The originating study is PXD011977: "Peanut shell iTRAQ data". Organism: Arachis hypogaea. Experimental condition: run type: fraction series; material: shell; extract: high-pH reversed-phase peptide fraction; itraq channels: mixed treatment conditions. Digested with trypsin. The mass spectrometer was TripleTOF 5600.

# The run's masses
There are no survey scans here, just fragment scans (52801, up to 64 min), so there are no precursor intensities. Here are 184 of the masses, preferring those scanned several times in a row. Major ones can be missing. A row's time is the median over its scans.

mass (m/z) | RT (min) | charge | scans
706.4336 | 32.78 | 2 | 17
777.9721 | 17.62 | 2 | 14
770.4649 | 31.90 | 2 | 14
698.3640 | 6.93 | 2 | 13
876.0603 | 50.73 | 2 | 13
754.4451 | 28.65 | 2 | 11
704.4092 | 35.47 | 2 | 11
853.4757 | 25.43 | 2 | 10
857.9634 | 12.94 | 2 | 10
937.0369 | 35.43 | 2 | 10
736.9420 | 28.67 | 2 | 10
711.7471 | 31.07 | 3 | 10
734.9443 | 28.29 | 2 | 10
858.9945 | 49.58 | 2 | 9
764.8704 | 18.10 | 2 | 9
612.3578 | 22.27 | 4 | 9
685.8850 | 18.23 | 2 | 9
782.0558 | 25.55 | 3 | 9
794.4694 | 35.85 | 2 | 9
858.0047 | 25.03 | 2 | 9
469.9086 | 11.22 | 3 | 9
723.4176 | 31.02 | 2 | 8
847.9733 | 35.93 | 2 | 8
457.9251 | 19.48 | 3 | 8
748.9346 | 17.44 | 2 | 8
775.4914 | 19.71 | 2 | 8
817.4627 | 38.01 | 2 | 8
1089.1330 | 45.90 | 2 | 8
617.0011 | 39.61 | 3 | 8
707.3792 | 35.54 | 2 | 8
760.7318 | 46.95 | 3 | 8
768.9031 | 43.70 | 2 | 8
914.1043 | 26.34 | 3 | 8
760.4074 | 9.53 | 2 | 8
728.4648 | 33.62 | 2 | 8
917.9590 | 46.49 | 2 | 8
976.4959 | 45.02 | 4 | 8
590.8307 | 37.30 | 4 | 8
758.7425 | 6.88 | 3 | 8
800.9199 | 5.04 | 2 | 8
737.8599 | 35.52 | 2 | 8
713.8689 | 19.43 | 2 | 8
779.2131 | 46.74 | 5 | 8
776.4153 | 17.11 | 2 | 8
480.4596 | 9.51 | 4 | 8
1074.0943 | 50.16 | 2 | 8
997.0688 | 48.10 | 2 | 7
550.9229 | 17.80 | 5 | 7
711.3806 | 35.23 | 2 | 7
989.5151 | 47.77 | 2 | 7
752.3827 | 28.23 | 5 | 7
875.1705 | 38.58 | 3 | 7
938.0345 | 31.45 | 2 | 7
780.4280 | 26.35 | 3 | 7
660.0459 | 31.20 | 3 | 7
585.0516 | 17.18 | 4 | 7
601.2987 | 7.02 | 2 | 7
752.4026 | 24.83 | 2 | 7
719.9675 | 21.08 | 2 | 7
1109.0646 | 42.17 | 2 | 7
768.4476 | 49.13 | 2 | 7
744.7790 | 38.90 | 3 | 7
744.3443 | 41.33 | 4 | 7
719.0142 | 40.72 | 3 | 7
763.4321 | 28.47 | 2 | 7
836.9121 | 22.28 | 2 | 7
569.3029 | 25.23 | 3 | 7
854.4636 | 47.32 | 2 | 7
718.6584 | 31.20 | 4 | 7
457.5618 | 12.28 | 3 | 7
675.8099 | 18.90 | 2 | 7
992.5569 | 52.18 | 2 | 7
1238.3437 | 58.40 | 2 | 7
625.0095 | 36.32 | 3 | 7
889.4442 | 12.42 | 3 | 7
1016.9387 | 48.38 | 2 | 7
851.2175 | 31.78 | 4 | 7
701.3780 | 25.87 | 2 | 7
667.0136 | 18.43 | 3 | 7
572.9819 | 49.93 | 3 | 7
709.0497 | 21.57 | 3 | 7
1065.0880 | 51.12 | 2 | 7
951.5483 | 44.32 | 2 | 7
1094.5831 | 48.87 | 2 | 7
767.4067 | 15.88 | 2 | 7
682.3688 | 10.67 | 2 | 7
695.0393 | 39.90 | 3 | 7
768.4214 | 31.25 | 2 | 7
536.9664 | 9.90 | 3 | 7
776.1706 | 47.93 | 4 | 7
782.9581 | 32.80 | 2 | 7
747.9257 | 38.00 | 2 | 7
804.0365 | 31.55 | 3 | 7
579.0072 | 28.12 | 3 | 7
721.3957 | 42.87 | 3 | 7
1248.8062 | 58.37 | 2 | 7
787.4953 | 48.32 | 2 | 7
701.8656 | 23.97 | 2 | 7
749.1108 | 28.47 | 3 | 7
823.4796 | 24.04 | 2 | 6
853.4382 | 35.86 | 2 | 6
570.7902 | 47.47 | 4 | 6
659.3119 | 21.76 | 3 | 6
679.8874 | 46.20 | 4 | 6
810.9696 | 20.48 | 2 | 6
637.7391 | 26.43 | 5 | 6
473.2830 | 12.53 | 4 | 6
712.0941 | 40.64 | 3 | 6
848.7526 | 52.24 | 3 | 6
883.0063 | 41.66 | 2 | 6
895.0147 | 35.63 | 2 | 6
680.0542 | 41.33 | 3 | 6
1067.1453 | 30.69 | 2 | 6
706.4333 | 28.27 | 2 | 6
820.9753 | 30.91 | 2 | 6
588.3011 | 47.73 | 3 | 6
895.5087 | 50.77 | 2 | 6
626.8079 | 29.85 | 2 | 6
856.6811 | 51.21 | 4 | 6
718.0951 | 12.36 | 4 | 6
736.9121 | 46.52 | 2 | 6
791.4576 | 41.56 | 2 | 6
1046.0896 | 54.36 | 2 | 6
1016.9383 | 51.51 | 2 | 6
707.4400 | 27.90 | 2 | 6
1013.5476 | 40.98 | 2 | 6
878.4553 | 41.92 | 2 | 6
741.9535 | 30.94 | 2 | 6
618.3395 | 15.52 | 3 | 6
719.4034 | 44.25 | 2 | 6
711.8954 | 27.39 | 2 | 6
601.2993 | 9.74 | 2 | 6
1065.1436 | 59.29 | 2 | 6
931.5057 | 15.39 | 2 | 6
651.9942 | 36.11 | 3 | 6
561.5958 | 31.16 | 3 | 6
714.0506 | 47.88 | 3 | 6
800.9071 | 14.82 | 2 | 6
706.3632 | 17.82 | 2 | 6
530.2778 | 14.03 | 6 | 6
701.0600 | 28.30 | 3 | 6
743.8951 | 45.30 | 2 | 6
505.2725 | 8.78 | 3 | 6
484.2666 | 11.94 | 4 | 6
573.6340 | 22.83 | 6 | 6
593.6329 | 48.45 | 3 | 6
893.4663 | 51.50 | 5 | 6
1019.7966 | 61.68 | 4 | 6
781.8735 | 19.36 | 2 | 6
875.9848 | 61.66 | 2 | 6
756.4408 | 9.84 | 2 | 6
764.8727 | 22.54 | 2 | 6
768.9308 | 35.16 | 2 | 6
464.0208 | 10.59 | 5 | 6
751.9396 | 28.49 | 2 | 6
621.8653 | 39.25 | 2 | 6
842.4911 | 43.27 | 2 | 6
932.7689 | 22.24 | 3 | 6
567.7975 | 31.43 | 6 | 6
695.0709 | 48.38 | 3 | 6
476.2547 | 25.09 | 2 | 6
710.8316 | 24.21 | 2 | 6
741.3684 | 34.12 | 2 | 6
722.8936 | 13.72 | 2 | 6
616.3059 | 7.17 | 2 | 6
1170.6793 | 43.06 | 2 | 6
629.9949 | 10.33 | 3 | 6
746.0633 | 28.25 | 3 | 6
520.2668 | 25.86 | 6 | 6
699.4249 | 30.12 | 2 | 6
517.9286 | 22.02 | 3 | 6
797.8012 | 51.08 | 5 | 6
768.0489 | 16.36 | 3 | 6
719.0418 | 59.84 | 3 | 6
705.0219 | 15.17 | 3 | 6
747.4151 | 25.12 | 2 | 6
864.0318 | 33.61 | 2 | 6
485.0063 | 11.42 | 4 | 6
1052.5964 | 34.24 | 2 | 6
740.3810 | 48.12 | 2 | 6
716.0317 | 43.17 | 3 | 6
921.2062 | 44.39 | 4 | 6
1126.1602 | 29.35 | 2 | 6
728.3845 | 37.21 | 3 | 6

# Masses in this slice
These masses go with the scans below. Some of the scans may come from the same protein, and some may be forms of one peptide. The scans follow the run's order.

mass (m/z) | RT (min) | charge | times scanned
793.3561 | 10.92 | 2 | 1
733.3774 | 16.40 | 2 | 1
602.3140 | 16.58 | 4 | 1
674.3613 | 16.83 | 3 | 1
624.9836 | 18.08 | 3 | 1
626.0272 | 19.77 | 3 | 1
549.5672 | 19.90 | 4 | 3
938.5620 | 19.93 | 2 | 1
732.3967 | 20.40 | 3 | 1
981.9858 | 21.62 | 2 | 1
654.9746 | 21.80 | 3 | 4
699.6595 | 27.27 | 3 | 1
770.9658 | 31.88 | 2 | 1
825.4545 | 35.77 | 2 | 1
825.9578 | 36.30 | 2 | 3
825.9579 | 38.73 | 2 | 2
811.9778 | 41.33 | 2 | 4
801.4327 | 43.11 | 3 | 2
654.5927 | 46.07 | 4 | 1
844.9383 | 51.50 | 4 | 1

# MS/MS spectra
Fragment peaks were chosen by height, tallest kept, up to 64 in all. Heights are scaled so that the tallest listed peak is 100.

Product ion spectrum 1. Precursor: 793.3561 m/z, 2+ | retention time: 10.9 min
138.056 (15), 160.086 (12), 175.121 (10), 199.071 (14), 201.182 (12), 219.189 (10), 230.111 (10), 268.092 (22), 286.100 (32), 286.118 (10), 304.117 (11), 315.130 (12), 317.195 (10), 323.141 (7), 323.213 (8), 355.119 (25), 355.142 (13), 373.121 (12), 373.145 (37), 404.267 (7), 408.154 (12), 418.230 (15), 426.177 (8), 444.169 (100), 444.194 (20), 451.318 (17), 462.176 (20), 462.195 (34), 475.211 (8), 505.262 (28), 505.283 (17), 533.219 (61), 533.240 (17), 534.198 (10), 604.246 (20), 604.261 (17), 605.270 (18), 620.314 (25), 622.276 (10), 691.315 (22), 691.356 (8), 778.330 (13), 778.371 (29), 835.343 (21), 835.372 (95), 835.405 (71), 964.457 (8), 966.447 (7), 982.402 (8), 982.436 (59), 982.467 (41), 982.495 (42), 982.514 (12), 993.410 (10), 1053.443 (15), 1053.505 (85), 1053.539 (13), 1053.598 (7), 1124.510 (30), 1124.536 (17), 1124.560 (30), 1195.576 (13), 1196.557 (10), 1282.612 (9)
Call: [Acetyl]-SSSSAAAFGSADSTAAR, probability 99%
Protein: ALA-interacting subunit (Ahy_A07g035905, A0A445CEN9)
Annotated peaks:
y1: 175.121
b2-H2O: 199.071
b3-H2O: 286.100
b3: 304.117
y3: 317.195
b4-H2O: 373.145
b5-H2O: 444.169
b5: 462.176
y5: 505.283
b6: 533.219
b7: 604.261
y6: 620.314
y8: 778.371
y9: 835.405
y10-H2O: 964.457
y10: 982.467
y11: 1053.505
y12: 1124.536
y13: 1195.576
y14: 1282.612

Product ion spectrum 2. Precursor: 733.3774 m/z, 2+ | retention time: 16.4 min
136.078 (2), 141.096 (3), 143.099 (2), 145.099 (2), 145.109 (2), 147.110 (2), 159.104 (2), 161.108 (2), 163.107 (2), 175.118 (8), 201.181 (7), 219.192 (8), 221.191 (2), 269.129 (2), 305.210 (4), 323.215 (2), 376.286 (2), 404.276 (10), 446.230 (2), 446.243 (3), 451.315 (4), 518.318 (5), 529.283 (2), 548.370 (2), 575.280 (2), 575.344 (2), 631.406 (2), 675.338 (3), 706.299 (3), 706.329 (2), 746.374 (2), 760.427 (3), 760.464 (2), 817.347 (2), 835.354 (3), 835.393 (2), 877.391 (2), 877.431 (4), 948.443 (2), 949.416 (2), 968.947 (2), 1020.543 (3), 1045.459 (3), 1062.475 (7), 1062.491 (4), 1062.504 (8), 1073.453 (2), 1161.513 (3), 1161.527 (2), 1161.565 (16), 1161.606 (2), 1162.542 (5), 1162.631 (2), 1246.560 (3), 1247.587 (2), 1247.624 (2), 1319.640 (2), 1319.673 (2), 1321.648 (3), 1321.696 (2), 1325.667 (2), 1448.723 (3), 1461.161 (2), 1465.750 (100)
Call: [iTRAQ8plex]-VNLEMEAAER, probability 99%
Protein: Clp R domain-containing protein (Ahy_B10g104581, A0A444X5V2)
Annotated peaks:
y1: 175.118
cleaved tag: 305.210
a1: 376.286
b1: 404.276
y4: 446.230
b2: 518.318
y5: 575.280
b3: 631.406
y6: 706.329
b4: 760.464
y7-H2O: 817.347
y7: 835.354
y8: 948.443
b6: 1020.543
y9-NH3: 1045.459
y9: 1062.491
b8: 1162.631
parent: 1465.750

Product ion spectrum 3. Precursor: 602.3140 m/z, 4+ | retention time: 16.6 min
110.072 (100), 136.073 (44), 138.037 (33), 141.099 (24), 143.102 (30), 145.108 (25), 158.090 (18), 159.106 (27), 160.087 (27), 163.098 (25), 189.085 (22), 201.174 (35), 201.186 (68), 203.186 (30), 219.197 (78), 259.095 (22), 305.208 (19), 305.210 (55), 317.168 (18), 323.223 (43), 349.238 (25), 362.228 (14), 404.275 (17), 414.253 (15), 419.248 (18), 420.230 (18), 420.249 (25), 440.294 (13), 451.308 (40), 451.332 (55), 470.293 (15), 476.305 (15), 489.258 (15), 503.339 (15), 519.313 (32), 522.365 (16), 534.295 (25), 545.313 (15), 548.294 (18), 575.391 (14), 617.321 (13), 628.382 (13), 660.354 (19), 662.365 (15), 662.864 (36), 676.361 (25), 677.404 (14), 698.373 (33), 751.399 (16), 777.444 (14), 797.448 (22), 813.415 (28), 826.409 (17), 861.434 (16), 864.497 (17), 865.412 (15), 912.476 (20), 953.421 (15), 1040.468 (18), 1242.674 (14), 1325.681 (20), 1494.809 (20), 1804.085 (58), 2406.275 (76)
Call: [iTRAQ8plex]-DVK[iTRAQ8plex]EEDAVVHQELMR, probability 99%
Protein: OTU domain-containing protein (Ahy_B08g093869, A0A444Y752)
Annotated peaks:
immonium H: 110.072
y1-NH3: 158.090
y3: 419.248
b3++: 476.305
b2: 519.313
y4: 548.294
b6++: 662.864
b7++: 698.373
b9++: 797.448
y6: 813.415
y7: 912.476
b8: 1494.809

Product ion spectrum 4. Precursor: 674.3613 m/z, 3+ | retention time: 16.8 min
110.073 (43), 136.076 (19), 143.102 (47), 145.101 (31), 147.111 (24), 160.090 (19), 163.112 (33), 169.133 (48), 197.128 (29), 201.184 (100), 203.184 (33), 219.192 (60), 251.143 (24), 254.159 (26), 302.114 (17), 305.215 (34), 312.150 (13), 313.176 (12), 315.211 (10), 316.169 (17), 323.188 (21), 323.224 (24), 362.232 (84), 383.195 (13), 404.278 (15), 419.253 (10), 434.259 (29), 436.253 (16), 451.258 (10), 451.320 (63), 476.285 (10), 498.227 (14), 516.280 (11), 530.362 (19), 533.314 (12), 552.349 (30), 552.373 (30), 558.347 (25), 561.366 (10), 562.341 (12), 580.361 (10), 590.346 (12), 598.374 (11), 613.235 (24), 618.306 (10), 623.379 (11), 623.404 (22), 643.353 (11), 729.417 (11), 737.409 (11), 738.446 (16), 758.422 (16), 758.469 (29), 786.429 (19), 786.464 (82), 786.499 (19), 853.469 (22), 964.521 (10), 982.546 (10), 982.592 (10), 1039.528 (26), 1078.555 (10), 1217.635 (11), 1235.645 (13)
Call: [iTRAQ8plex]-GPVDIPVGEDDATK[iTRAQ8plex], probability 99%
Protein: Calycin-like protein (Ahy_A09g045991, A0A445BNL5)
Annotated peaks:
cleaved tag: 305.215
b1: 362.232
int PVGE: 383.195
y1: 451.320
a3: 530.362
y2: 552.373
b3: 558.347
y3: 623.404
a5: 758.469
b5: 786.464
y5: 853.469
b7: 982.592
y7: 1039.528
y9-H2O: 1217.635
y9: 1235.645

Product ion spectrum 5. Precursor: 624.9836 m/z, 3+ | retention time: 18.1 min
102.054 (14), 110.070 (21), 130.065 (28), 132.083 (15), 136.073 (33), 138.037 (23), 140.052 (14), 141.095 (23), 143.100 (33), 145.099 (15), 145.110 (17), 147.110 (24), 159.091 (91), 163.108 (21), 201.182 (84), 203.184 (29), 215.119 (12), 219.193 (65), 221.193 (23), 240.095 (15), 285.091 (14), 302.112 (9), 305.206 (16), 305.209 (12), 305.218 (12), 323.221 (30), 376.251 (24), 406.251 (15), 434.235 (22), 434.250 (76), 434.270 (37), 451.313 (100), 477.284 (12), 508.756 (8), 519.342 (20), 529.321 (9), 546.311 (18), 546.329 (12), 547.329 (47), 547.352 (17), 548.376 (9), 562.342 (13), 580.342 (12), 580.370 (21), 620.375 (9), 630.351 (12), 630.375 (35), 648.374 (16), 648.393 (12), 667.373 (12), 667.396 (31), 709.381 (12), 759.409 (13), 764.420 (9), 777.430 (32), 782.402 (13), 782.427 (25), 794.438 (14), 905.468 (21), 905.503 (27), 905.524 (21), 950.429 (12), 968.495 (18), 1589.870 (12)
Call: [iTRAQ8plex]-ELTEQWDSEK[iTRAQ8plex], probability 99%
Protein: Clp R domain-containing protein (Ahy_B10g104581, A0A444X5V2)
Annotated peaks:
immonium E: 102.054
immonium W: 159.091
b1: 434.250
y1: 451.313
a2: 519.342
b2-H2O: 529.321
b2: 547.329
y2-H2O: 562.342
y2: 580.370
b3-H2O: 630.375
b3: 648.393
y3: 667.396
b4-H2O: 759.409
y4-H2O: 764.420
b4: 777.430
y4: 782.427
b5: 905.503
y5: 968.495

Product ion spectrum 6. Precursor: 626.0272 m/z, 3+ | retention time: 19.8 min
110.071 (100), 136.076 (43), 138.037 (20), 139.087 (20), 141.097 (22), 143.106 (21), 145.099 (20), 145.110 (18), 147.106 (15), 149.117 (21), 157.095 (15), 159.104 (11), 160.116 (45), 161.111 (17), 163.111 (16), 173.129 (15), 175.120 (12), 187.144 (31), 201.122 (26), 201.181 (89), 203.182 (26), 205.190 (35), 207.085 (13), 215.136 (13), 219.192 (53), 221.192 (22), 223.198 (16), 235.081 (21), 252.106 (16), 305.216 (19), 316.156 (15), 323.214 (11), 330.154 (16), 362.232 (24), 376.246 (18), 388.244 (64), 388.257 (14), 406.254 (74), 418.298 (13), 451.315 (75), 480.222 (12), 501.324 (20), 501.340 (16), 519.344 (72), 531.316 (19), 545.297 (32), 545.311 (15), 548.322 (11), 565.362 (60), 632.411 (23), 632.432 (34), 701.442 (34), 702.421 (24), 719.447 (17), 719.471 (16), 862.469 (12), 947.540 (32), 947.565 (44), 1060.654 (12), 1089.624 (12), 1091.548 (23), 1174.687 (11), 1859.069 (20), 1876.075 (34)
Call: [iTRAQ8plex]-TIISLDLNHNK[iTRAQ8plex], probability 99%
Protein: Leucine-rich repeat-containing N-terminal plant-type domain-containing protein (Ahy_A06g026677, A0A445CLA4)
Annotated peaks:
immonium H: 110.071
b1: 406.254
y1: 451.315
int DLNH: 480.222
b2-H2O: 501.340
b2: 519.344
y2: 565.362
b3: 632.432
b4-H2O: 701.442
y3: 702.421
b4: 719.471
b6: 947.565
b7: 1060.654
b8: 1174.687

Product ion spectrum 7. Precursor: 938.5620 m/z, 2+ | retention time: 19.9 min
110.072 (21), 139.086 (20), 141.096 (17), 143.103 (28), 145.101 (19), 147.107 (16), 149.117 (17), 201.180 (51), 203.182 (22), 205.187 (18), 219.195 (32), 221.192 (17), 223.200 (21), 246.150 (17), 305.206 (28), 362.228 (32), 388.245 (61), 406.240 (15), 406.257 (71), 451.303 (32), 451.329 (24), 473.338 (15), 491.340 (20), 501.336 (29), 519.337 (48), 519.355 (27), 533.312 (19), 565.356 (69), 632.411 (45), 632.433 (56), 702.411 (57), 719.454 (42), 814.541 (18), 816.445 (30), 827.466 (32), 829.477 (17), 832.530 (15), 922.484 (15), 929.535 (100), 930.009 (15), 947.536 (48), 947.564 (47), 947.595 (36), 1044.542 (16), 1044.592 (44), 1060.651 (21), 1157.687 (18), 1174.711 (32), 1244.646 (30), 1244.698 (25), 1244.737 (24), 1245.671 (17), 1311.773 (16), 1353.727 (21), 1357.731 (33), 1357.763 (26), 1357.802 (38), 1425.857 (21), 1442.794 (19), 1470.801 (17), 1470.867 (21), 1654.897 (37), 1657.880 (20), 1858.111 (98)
The same neutral mass as scan 6, at another charge and at about the same time. Shared peaks include scan 6's b2, b3, b4, b6, b7, b8, y2 and y3.
Call: [iTRAQ8plex]-TIISLDLNHNK[iTRAQ8plex], probability 99%
Protein: Leucine-rich repeat-containing N-terminal plant-type domain-containing protein (Ahy_A06g026677, A0A445CLA4)
Annotated peaks:
immonium H: 110.072
b1: 406.257
a2: 491.340
b2-H2O: 501.336
b2: 519.337
y2: 565.356
b3: 632.433
y3: 702.411
b4: 719.454
b5-H2O: 814.541
y4: 816.445
b5: 832.530
y5: 929.535
b6: 947.564
y6: 1044.592
b7: 1060.651
b8-NH3: 1157.687
b8: 1174.711
y8: 1244.698
b9: 1311.773
y9: 1357.763
y10: 1470.867

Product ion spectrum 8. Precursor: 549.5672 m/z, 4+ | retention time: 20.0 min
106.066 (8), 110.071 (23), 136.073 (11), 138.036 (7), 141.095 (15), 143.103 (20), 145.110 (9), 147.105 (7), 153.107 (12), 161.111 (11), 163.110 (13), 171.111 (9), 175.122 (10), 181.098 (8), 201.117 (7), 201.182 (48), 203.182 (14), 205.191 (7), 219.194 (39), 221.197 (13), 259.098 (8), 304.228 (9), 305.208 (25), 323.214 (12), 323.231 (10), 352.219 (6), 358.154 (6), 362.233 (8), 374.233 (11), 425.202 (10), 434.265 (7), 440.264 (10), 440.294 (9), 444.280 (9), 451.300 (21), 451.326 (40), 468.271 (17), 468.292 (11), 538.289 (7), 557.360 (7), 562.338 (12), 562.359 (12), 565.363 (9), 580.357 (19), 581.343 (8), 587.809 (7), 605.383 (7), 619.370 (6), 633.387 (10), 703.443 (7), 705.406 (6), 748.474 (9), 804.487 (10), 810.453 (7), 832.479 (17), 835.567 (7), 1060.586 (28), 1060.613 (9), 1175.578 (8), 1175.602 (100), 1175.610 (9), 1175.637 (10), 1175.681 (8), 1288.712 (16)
Call: [iTRAQ8plex]-RLEELDDLPTEEK[iTRAQ8plex], probability 99%
Protein: fructose-bisphosphatase (Ahy_B03g063337, A0A444ZWW0)
Annotated peaks:
b3++: 352.219
y1: 451.326
b2-NH3: 557.360
y2-H2O: 562.359
y2: 580.357
b3: 703.443
a4: 804.487
y4: 810.453
b4: 832.479
b6: 1060.586
b7: 1175.610
b8: 1288.712

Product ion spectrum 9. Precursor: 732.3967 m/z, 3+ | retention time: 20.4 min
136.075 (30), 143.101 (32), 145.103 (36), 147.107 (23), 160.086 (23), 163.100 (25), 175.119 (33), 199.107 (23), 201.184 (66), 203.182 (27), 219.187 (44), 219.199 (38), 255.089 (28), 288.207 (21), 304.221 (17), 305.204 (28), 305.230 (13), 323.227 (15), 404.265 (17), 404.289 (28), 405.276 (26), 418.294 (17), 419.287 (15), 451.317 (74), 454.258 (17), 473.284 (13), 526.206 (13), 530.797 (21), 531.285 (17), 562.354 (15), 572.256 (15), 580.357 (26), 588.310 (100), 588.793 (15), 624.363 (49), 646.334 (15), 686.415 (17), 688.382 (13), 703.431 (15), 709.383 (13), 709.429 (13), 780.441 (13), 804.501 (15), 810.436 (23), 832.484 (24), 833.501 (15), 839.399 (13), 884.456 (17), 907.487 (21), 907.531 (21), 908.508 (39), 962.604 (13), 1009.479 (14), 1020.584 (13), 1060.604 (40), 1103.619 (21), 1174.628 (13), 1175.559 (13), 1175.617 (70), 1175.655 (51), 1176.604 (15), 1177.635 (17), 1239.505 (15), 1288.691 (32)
Same neutral mass as scan 8, at another charge and at about the same time. Shared peaks include scan 8's b3, b4, b6, b7, b8, y1, y2 and y4.
Call: [iTRAQ8plex]-RLEELDDLPTEEK[iTRAQ8plex], probability 99%
Protein: fructose-bisphosphatase (Ahy_B03g063337, A0A444ZWW0)
Annotated peaks:
y1: 451.317
y5++: 454.258
b5++: 473.284
b6++: 530.797
y2-H2O: 562.354
y2: 580.357
b7++: 588.310
b3-NH3: 686.415
b3: 703.431
y4: 810.436
b4: 832.484
y5: 907.487
y6: 1020.584
b6: 1060.604
b7: 1175.617
b8: 1288.691

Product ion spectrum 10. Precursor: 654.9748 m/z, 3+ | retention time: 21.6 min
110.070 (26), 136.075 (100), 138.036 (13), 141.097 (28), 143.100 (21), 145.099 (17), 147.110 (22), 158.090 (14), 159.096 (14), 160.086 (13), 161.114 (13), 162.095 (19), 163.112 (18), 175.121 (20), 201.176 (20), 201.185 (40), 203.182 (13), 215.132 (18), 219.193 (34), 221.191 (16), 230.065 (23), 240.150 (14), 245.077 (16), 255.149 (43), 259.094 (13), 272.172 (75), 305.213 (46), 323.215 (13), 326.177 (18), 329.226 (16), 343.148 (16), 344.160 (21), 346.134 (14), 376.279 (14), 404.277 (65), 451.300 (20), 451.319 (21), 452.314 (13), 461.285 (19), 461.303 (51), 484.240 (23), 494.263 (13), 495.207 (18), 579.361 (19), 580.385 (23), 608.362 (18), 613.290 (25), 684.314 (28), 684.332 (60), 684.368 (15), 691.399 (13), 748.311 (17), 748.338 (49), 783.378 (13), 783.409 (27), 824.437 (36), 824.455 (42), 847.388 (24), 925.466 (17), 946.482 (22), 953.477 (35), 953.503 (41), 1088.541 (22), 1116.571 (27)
Call: [iTRAQ8plex]-VGFTDEYVAEM[Oxidation]EPR, probability 99%
Protein: Glucose-6-phosphate isomerase (Ahy_A08g038524, A0A445BTQ1)
Annotated peaks:
immonium Y: 136.075
y1-NH3: 158.090
y1: 175.121
y2-NH3: 255.149
y2: 272.172
cleaved tag: 305.213
a1: 376.279
b1: 404.277
b2: 461.303
a3: 580.385
b3: 608.362
y5-CH4SO: 613.290
y6-CH4SO: 684.332
b4-H2O: 691.399
y6: 748.338
b5: 824.437
y7: 847.388
b6: 953.477
b7: 1116.571

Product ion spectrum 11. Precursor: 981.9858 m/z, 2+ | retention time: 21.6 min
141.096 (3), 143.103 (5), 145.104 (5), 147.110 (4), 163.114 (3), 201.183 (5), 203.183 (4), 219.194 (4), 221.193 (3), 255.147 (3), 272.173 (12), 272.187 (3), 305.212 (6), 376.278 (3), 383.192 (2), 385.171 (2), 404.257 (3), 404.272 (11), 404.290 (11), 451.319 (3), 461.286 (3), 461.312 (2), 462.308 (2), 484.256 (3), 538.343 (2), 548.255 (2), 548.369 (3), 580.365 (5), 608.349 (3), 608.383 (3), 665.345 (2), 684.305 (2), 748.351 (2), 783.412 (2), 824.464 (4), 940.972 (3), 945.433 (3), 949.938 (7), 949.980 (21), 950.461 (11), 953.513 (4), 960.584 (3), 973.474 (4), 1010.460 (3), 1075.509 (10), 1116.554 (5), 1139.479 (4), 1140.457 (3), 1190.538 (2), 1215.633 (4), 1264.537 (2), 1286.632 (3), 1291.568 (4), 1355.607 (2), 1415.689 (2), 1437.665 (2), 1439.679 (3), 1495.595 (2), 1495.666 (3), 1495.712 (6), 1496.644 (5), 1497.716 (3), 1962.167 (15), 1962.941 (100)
Call: [iTRAQ8plex]-VGFTDEYVAEM[Oxidation]EPR, probability 90%
Protein: Glucose-6-phosphate isomerase (Ahy_A08g038524, A0A445BTQ1)
Annotated peaks:
y2-NH3: 255.147
y2: 272.173
cleaved tag: 305.212
y4-CH4SO: 484.256
y4: 548.255
a3: 580.365
parent-CH4SO++: 949.980
parent-NH3++: 973.474
y8: 1010.460
y9-CH4SO: 1075.509
b7: 1116.554
y10-CH4SO: 1190.538
b8: 1215.633
b9: 1286.632
b10: 1415.689
y13-CH4SO: 1495.666
parent: 1962.941

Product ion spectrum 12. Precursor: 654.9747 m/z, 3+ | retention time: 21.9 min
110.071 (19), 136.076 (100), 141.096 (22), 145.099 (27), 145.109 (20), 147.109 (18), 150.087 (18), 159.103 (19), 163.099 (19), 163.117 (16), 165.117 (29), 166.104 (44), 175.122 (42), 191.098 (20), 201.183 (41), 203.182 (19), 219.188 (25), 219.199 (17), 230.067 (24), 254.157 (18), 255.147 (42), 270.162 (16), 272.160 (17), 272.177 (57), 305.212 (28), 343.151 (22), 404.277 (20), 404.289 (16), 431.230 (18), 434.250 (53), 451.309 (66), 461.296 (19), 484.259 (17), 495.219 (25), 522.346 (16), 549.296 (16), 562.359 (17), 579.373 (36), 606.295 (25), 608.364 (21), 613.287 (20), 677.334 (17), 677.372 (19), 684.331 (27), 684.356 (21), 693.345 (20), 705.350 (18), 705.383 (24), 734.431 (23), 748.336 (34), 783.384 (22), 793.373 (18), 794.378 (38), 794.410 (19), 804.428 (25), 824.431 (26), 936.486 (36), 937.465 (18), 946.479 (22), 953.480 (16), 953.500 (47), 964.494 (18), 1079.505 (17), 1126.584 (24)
The same precursor as scan 10 and at about the same time. Recurring here: that scan's b1, b2, b3, b5, b6, y1, y2 and y6.
Call: [iTRAQ8plex]-VGFTDEYVAEM[Oxidation]EPR, probability 99%
Protein: Glucose-6-phosphate isomerase (Ahy_A08g038524, A0A445BTQ1)
Annotated peaks:
immonium Y: 136.076
y1: 175.122
y2-H2O: 254.157
y2-NH3: 255.147
y2: 272.177
cleaved tag: 305.212
b1: 404.277
b2: 461.296
b3: 608.364
y5-CH4SO: 613.287
y6: 748.336
b5: 824.431
b6: 953.480

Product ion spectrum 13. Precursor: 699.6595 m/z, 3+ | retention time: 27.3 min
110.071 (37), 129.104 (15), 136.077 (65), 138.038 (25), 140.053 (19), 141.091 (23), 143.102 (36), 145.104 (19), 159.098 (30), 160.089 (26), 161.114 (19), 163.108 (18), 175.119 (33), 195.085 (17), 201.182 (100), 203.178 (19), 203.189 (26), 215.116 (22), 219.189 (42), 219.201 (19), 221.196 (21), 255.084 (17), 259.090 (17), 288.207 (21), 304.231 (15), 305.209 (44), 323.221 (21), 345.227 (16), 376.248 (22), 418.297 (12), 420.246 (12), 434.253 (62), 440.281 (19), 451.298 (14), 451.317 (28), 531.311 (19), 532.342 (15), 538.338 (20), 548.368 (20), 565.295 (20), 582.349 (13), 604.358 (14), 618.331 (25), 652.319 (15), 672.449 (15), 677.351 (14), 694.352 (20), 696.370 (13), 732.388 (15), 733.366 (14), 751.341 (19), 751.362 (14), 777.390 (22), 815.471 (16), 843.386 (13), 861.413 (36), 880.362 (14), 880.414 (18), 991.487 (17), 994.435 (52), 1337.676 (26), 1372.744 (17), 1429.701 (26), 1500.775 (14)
Call: [iTRAQ8plex]-EMEGENLEENSWLGR, probability 99%
Protein: PROP1-like PPR domain-containing protein (Ahy_B06g080375, A0A444YHW6)
Annotated peaks:
y1: 175.119
y2-NH3: 215.116
y3: 345.227
b1: 434.253
y4: 531.311
b2: 565.295
y5: 618.331
b3: 694.352
y6: 732.388
b4: 751.362
y7: 861.413
b5: 880.414
b6: 994.435

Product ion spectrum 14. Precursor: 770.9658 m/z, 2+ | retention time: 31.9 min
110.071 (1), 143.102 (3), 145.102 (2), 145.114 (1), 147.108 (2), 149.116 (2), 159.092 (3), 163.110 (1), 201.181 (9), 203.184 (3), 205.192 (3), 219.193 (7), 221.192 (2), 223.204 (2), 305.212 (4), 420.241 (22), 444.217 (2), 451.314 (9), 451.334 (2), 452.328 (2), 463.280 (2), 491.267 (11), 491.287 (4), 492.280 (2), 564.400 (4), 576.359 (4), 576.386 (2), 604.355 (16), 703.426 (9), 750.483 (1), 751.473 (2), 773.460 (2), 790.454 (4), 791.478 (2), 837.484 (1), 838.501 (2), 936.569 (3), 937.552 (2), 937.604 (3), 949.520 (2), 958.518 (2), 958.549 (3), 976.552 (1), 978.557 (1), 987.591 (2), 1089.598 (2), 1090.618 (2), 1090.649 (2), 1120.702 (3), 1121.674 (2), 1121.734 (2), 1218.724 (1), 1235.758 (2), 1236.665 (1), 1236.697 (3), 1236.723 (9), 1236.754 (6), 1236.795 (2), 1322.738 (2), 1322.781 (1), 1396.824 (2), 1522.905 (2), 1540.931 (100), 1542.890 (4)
Call: [iTRAQ8plex]-DAIVSWIK[iTRAQ8plex] picked at isotope +1, probability 85%
Protein: Protein disulfide-isomerase (Ahy_B08g094091, A0A444Y833)
Annotated peaks:
immonium W: 159.092
cleaved tag: 305.212
b1: 420.241
y1: 451.314
a2: 463.280
b2: 491.267
y2: 564.400
a3: 576.359
b3: 604.355
b4: 703.426
y3: 750.483
b5: 790.454
y5: 936.569
b6-H2O: 958.518
b6: 976.552
y7: 1120.702

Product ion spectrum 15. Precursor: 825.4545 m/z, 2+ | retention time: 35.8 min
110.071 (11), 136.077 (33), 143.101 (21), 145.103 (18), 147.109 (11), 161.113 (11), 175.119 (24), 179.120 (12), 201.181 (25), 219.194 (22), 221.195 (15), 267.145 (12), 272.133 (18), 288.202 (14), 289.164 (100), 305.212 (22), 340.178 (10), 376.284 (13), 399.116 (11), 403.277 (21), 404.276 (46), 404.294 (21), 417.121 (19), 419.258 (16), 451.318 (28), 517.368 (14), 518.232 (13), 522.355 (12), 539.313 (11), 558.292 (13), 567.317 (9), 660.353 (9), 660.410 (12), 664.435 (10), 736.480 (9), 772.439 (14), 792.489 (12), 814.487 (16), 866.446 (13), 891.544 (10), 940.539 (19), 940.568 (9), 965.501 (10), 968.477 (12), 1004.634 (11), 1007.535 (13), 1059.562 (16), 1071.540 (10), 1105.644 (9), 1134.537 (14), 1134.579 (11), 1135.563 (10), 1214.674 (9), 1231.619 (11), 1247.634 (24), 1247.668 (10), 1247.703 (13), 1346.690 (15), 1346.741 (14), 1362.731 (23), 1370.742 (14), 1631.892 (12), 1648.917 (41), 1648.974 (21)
Call: [iTRAQ8plex]-VIFQVIENNNR, probability 99%
Protein: Bet v I/Major latex protein domain-containing protein (Ahy_B08g090253, A0A444XZU9)
Annotated peaks:
y1: 175.119
y2-NH3: 272.133
y2: 289.164
cleaved tag: 305.212
a1: 376.284
b1: 404.276
b2: 517.368
y9-H2O++: 558.292
b3: 664.435
b4: 792.489
b5: 891.544
y8-H2O: 968.477
b6: 1004.634

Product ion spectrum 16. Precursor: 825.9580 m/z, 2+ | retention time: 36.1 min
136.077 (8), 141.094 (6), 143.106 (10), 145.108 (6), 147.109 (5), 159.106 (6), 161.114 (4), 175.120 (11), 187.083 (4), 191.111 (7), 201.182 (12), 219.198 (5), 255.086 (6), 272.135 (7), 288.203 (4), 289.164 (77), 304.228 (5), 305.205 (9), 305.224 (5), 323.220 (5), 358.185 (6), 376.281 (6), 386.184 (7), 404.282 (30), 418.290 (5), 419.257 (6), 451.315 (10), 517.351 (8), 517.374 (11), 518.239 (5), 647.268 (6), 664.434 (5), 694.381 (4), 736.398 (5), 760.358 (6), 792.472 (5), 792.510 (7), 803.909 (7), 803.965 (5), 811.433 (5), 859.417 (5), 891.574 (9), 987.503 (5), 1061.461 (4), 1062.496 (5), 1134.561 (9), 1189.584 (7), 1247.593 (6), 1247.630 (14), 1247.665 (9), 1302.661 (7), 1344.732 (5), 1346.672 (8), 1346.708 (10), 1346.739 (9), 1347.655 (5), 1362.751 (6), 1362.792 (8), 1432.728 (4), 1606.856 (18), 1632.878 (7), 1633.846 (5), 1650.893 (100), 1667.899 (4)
Against scan 15, the neutral mass is about 1.01 Da heavier. Recurring here: that scan's b1, b2, b3, y1 and y2.
Call: [iTRAQ8plex]-VIFQVIENN[Deamidated]NR, probability 95%
Protein: Bet v I/Major latex protein domain-containing protein (Ahy_B08g090253, A0A444XZU9)
Annotated peaks:
y1: 175.120
y2-NH3: 272.135
y2: 289.164
a1: 376.281
b1: 404.282
b2: 517.374
y4: 518.239
y5: 647.268
b3: 664.434
y6: 760.358
y7: 859.417
b5: 891.574
y8: 987.503
y9: 1134.561
y10: 1247.630
b9-H2O: 1344.732
b9: 1362.751

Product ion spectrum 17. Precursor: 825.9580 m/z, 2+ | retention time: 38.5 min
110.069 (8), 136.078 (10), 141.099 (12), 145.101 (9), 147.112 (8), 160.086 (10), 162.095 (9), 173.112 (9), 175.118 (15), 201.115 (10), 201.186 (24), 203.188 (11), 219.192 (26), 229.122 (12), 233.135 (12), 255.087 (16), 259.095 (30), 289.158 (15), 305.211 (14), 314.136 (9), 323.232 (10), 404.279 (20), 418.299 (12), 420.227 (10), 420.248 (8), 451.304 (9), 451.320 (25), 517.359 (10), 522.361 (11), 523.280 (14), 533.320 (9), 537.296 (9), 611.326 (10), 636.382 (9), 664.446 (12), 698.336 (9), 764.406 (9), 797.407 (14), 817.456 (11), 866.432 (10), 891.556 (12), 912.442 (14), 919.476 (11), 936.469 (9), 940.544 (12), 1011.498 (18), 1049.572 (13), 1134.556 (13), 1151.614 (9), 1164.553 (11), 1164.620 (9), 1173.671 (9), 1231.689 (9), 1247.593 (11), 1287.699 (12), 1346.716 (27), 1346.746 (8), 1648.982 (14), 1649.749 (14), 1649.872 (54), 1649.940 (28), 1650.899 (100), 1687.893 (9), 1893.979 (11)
Call: [iTRAQ8plex]-VIFQVIENN[Deamidated]NR, probability 40%; else [iTRAQ8plex]-VIFQVIEN[Deamidated]NNR, probability 15%
The site of the modification is ambiguous.
Protein: Bet v I/Major latex protein domain-containing protein (Ahy_B08g090253, A0A444XZU9), if the peptide is right
Annotated peaks under the best match:
y1: 175.118
y2: 289.158
cleaved tag: 305.211
b1: 404.279
b2: 517.359
b3: 664.446
parent-NH3++: 817.456
b5: 891.556
y9: 1134.556
parent: 1650.899

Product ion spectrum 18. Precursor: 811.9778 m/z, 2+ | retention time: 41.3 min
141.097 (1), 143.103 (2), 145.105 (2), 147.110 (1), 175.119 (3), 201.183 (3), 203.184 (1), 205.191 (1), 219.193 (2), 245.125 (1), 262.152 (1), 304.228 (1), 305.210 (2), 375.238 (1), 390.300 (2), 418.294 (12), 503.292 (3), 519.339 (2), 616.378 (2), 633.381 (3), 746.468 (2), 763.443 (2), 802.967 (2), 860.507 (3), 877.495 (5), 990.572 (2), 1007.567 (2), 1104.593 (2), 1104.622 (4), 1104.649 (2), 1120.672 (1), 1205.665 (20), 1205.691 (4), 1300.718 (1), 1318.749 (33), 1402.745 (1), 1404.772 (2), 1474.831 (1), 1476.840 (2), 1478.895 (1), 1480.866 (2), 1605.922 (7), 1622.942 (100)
Call: [iTRAQ8plex]-LTNLNFLQISR, probability 99%
Protein: Leucine-rich repeat-containing N-terminal plant-type domain-containing protein (Ahy_A06g026677, A0A445CLA4)
Annotated peaks:
y1: 175.119
y2-NH3: 245.125
y2: 262.152
cleaved tag: 305.210
y3: 375.238
a1: 390.300
b1: 418.294
y4: 503.292
b2: 519.339
y5: 616.378
b3: 633.381
b4: 746.468
y6: 763.443
parent-H2O++: 802.967
b5: 860.507
y7: 877.495
y8: 990.572
b6: 1007.567
y9: 1104.622
b7: 1120.672
y10: 1205.665
parent: 1622.942

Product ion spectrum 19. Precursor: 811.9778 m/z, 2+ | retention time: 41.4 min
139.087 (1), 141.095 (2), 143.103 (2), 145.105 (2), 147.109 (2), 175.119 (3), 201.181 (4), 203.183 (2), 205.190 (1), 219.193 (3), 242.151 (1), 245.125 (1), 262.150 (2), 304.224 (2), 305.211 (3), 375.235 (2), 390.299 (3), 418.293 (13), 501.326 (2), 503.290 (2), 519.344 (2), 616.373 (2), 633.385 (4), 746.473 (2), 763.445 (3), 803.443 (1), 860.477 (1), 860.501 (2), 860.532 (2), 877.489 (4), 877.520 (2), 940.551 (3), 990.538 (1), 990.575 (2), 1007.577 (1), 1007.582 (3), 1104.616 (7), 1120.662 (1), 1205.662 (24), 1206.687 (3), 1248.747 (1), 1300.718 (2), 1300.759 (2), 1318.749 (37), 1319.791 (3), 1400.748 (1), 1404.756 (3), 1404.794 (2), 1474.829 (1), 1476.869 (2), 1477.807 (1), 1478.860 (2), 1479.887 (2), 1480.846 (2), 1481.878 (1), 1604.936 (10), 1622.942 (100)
Same precursor as scan 18 and at about the same time. The peaks in common include that scan's y3, y4, y5, y6, y7, y8, y9 and y10.
Call: [iTRAQ8plex]-LTNLNFLQISR, probability 99%
Protein: Leucine-rich repeat-containing N-terminal plant-type domain-containing protein (Ahy_A06g026677, A0A445CLA4)
Annotated peaks:
y1: 175.119
y2-NH3: 245.125
y2: 262.150
cleaved tag: 305.211
y3: 375.235
a1: 390.299
b1: 418.293
b2-H2O: 501.326
y4: 503.290
b2: 519.344
y5: 616.373
b3: 633.385
b4: 746.473
y6: 763.445
b5: 860.501
y7: 877.489
y8: 990.575
b6: 1007.582
y9: 1104.616
b7: 1120.662
y10: 1205.662
parent: 1622.942

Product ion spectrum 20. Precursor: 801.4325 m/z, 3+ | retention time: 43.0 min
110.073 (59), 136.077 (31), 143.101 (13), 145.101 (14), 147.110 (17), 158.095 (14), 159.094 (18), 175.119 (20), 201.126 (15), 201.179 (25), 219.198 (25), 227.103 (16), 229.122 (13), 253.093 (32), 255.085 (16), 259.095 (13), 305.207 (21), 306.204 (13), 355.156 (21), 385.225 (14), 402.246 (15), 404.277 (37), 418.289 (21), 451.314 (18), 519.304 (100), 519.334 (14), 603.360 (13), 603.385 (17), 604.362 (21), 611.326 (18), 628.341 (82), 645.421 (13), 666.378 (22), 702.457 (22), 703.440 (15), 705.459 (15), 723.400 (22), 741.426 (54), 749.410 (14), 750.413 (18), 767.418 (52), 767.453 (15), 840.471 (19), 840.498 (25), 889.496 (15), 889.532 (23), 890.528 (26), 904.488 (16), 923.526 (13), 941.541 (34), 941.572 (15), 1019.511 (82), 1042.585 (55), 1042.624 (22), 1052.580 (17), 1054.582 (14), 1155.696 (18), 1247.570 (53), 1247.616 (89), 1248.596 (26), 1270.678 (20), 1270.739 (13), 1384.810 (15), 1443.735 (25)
Call: [iTRAQ8plex]-VDFTHDIDLTTVLPEQVR, probability 99%
Protein: Agglutinin (DS421_19g665300, A0A6B9VCJ7)
Annotated peaks:
immonium H: 110.073
y1-NH3: 158.095
y1: 175.119
int PE: 227.103
int HD: 253.093
y3-NH3: 385.225
y3: 402.246
b1: 404.277
b2: 519.304
y5-NH3: 611.326
y5: 628.341
b3: 666.378
y6: 741.426
b4-H2O: 749.410
b4: 767.418
y7: 840.498
b5: 904.488
y8-H2O: 923.526
y8: 941.541
b6: 1019.511
y9: 1042.585
b8: 1247.616
y11: 1270.678
b10-H2O: 1443.735

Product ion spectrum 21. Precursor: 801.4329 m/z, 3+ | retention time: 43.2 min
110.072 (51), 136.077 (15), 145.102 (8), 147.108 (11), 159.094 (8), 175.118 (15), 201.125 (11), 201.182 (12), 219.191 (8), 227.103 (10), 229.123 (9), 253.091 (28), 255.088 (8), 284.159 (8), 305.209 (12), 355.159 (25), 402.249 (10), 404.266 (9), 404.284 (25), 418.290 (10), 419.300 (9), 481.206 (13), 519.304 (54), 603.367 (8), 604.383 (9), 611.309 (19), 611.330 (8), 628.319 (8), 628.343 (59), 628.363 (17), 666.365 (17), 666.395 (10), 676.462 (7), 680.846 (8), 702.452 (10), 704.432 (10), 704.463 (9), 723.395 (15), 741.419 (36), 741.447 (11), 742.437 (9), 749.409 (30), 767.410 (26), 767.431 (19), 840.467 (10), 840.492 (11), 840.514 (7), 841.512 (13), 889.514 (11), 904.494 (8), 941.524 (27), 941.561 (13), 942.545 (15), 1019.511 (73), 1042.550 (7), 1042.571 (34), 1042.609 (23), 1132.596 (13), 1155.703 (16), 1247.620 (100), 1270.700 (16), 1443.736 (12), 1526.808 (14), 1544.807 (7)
Same precursor as scan 20 and at about the same time. Shared peaks include scan 20's y1, y3, y5, y6, y7, y8, y9 and y11.
Call: [iTRAQ8plex]-VDFTHDIDLTTVLPEQVR, probability 99%
Protein: Agglutinin (DS421_19g665300, A0A6B9VCJ7)
Annotated peaks:
immonium H: 110.072
y1: 175.118
int TV: 201.125
int PE: 227.103
int HD: 253.091
int PEQ: 355.159
y3: 402.249
b1: 404.284
int HDID: 481.206
b2: 519.304
y5-NH3: 611.309
y5: 628.343
b3: 666.365
b9++: 680.846
y6: 741.419
b4-H2O: 749.409
b4: 767.431
y7: 840.492
b5: 904.494
y8: 941.524
b6: 1019.511
y9: 1042.571
b7: 1132.596
b8: 1247.620
y11: 1270.700
b10-H2O: 1443.736
b11-H2O: 1544.807

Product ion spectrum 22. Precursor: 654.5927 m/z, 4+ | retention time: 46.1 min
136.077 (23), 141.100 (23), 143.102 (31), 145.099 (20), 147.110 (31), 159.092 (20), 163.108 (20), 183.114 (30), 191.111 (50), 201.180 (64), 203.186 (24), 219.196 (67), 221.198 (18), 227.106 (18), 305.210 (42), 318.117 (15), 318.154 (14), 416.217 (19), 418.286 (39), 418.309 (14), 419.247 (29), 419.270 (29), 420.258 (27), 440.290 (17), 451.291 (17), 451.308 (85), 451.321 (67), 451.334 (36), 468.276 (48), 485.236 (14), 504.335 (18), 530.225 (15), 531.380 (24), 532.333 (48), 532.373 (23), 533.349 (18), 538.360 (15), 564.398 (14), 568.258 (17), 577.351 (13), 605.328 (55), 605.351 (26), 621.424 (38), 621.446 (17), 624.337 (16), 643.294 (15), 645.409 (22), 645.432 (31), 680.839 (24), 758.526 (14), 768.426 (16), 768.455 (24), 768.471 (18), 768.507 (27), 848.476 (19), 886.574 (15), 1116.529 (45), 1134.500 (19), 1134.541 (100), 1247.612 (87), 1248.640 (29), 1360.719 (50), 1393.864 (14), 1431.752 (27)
Call: [iTRAQ8plex]-YHPESSELLAMGEVFGIK[iTRAQ8plex], probability 99%
Protein: ACT domain-containing protein ACR (Ahy_A09g041958, A0A445BEA7)
Annotated peaks:
immonium Y: 136.077
b4++: 416.217
y1: 451.321
b1: 468.276
y2: 564.398
a2: 577.351
b2: 605.328
y3: 621.424
int PESSEL: 643.294
y4: 768.507
b7-H2O: 1116.529
b7: 1134.541
b8: 1247.612
b9: 1360.719
b10: 1431.752

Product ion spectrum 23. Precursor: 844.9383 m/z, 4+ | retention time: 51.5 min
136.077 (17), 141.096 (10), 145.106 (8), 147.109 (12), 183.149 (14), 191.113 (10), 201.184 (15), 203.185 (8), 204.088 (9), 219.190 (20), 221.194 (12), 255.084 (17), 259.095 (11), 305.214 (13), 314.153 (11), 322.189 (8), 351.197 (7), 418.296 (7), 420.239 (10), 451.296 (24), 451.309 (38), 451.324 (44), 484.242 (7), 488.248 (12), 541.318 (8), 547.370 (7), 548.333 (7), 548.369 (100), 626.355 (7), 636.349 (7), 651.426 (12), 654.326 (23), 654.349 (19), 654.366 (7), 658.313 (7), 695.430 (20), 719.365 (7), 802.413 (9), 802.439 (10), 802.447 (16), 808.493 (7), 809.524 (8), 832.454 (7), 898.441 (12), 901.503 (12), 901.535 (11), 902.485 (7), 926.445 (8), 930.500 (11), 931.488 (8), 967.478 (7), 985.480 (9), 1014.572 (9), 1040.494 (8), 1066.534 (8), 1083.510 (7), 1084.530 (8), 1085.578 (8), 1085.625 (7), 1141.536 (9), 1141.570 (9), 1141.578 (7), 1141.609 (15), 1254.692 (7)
Call: [iTRAQ8plex]-DSFPFSVGLSSDEGPISAGSNNVLFPK[iTRAQ8plex], probability 90%
Protein: Heat shock 70 kDa protein (Ahy_A01g004742, A0A445EWY8)
Annotated peaks:
cleaved tag: 305.214
b1: 420.239
y1: 451.324
int PFSVG: 488.248
y2: 548.369
a3: 626.355
b3: 654.349
y3: 695.430
b6-H2O: 967.478
b6: 985.480
b7-H2O: 1066.534
b8: 1141.578
b9: 1254.692

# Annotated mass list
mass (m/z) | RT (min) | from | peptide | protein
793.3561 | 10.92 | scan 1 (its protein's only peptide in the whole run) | [Acetyl]-SSSSAAAFGSADSTAAR | ALA-interacting subunit (A0A445CEN9) (rests on one peptide)
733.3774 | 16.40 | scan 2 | [iTRAQ8plex]-VNLEMEAAER | Clp R domain-containing protein (A0A444X5V2)
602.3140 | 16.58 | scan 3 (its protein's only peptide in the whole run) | [iTRAQ8plex]-DVK[iTRAQ8plex]EEDAVVHQELMR | OTU domain-containing protein (A0A444Y752) (rests on one peptide)
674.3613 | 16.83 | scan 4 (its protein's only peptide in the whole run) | [iTRAQ8plex]-GPVDIPVGEDDATK[iTRAQ8plex] | Calycin-like protein (A0A445BNL5) (rests on one peptide)
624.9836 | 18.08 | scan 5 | [iTRAQ8plex]-ELTEQWDSEK[iTRAQ8plex] | Clp R domain-containing protein (A0A444X5V2)
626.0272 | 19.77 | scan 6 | [iTRAQ8plex]-TIISLDLNHNK[iTRAQ8plex] | Leucine-rich repeat-containing N-terminal plant-type domain-containing protein (A0A445CLA4)
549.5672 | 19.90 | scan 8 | [iTRAQ8plex]-RLEELDDLPTEEK[iTRAQ8plex] | fructose-bisphosphatase (A0A444ZWW0)
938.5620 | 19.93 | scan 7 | [iTRAQ8plex]-TIISLDLNHNK[iTRAQ8plex] | Leucine-rich repeat-containing N-terminal plant-type domain-containing protein (A0A445CLA4)
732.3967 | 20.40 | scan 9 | [iTRAQ8plex]-RLEELDDLPTEEK[iTRAQ8plex] | fructose-bisphosphatase (A0A444ZWW0)
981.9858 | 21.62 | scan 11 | [iTRAQ8plex]-VGFTDEYVAEM[Oxidation]EPR | Glucose-6-phosphate isomerase (A0A445BTQ1)
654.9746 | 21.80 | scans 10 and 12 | [iTRAQ8plex]-VGFTDEYVAEM[Oxidation]EPR | Glucose-6-phosphate isomerase (A0A445BTQ1)
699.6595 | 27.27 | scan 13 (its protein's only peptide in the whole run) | [iTRAQ8plex]-EMEGENLEENSWLGR | PROP1-like PPR domain-containing protein (A0A444YHW6) (rests on one peptide)
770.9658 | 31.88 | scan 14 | [iTRAQ8plex]-DAIVSWIK[iTRAQ8plex] picked at isotope +1 | Protein disulfide-isomerase (A0A444Y833)
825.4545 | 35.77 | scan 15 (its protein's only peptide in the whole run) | [iTRAQ8plex]-VIFQVIENNNR | Bet v I/Major latex protein domain-containing protein (A0A444XZU9) (rests on one peptide)
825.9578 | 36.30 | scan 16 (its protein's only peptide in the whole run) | [iTRAQ8plex]-VIFQVIENN[Deamidated]NR | Bet v I/Major latex protein domain-containing protein (A0A444XZU9) (rests on one peptide)
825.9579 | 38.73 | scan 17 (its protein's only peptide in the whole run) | [iTRAQ8plex]-VIFQVIENN[Deamidated]NR (only a guess) | Bet v I/Major latex protein domain-containing protein (A0A444XZU9), if the peptide is right (rests on one peptide)
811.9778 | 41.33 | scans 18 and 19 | [iTRAQ8plex]-LTNLNFLQISR | Leucine-rich repeat-containing N-terminal plant-type domain-containing protein (A0A445CLA4)
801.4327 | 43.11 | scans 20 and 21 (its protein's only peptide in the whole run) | [iTRAQ8plex]-VDFTHDIDLTTVLPEQVR | Agglutinin (A0A6B9VCJ7) (rests on one peptide)
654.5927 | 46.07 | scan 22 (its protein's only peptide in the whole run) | [iTRAQ8plex]-YHPESSELLAMGEVFGIK[iTRAQ8plex] | ACT domain-containing protein ACR (A0A445BEA7) (rests on one peptide)
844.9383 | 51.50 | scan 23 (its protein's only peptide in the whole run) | [iTRAQ8plex]-DSFPFSVGLSSDEGPISAGSNNVLFPK[iTRAQ8plex] | Heat shock 70 kDa protein (A0A445EWY8) (rests on one peptide)

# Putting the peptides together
- Scans 2 and 5: 2 peptides of Clp R domain-containing protein (Ahy_B10g104581, A0A444X5V2). These scans cover residues 544-553 and 569-578 of its 978 residues.
- Scans 6, 7, 18 and 19: 2 peptides of Leucine-rich repeat-containing N-terminal plant-type domain-containing protein (Ahy_A06g026677, A0A445CLA4). These scans cover residues 122-132 and 266-276 of its 335 residues.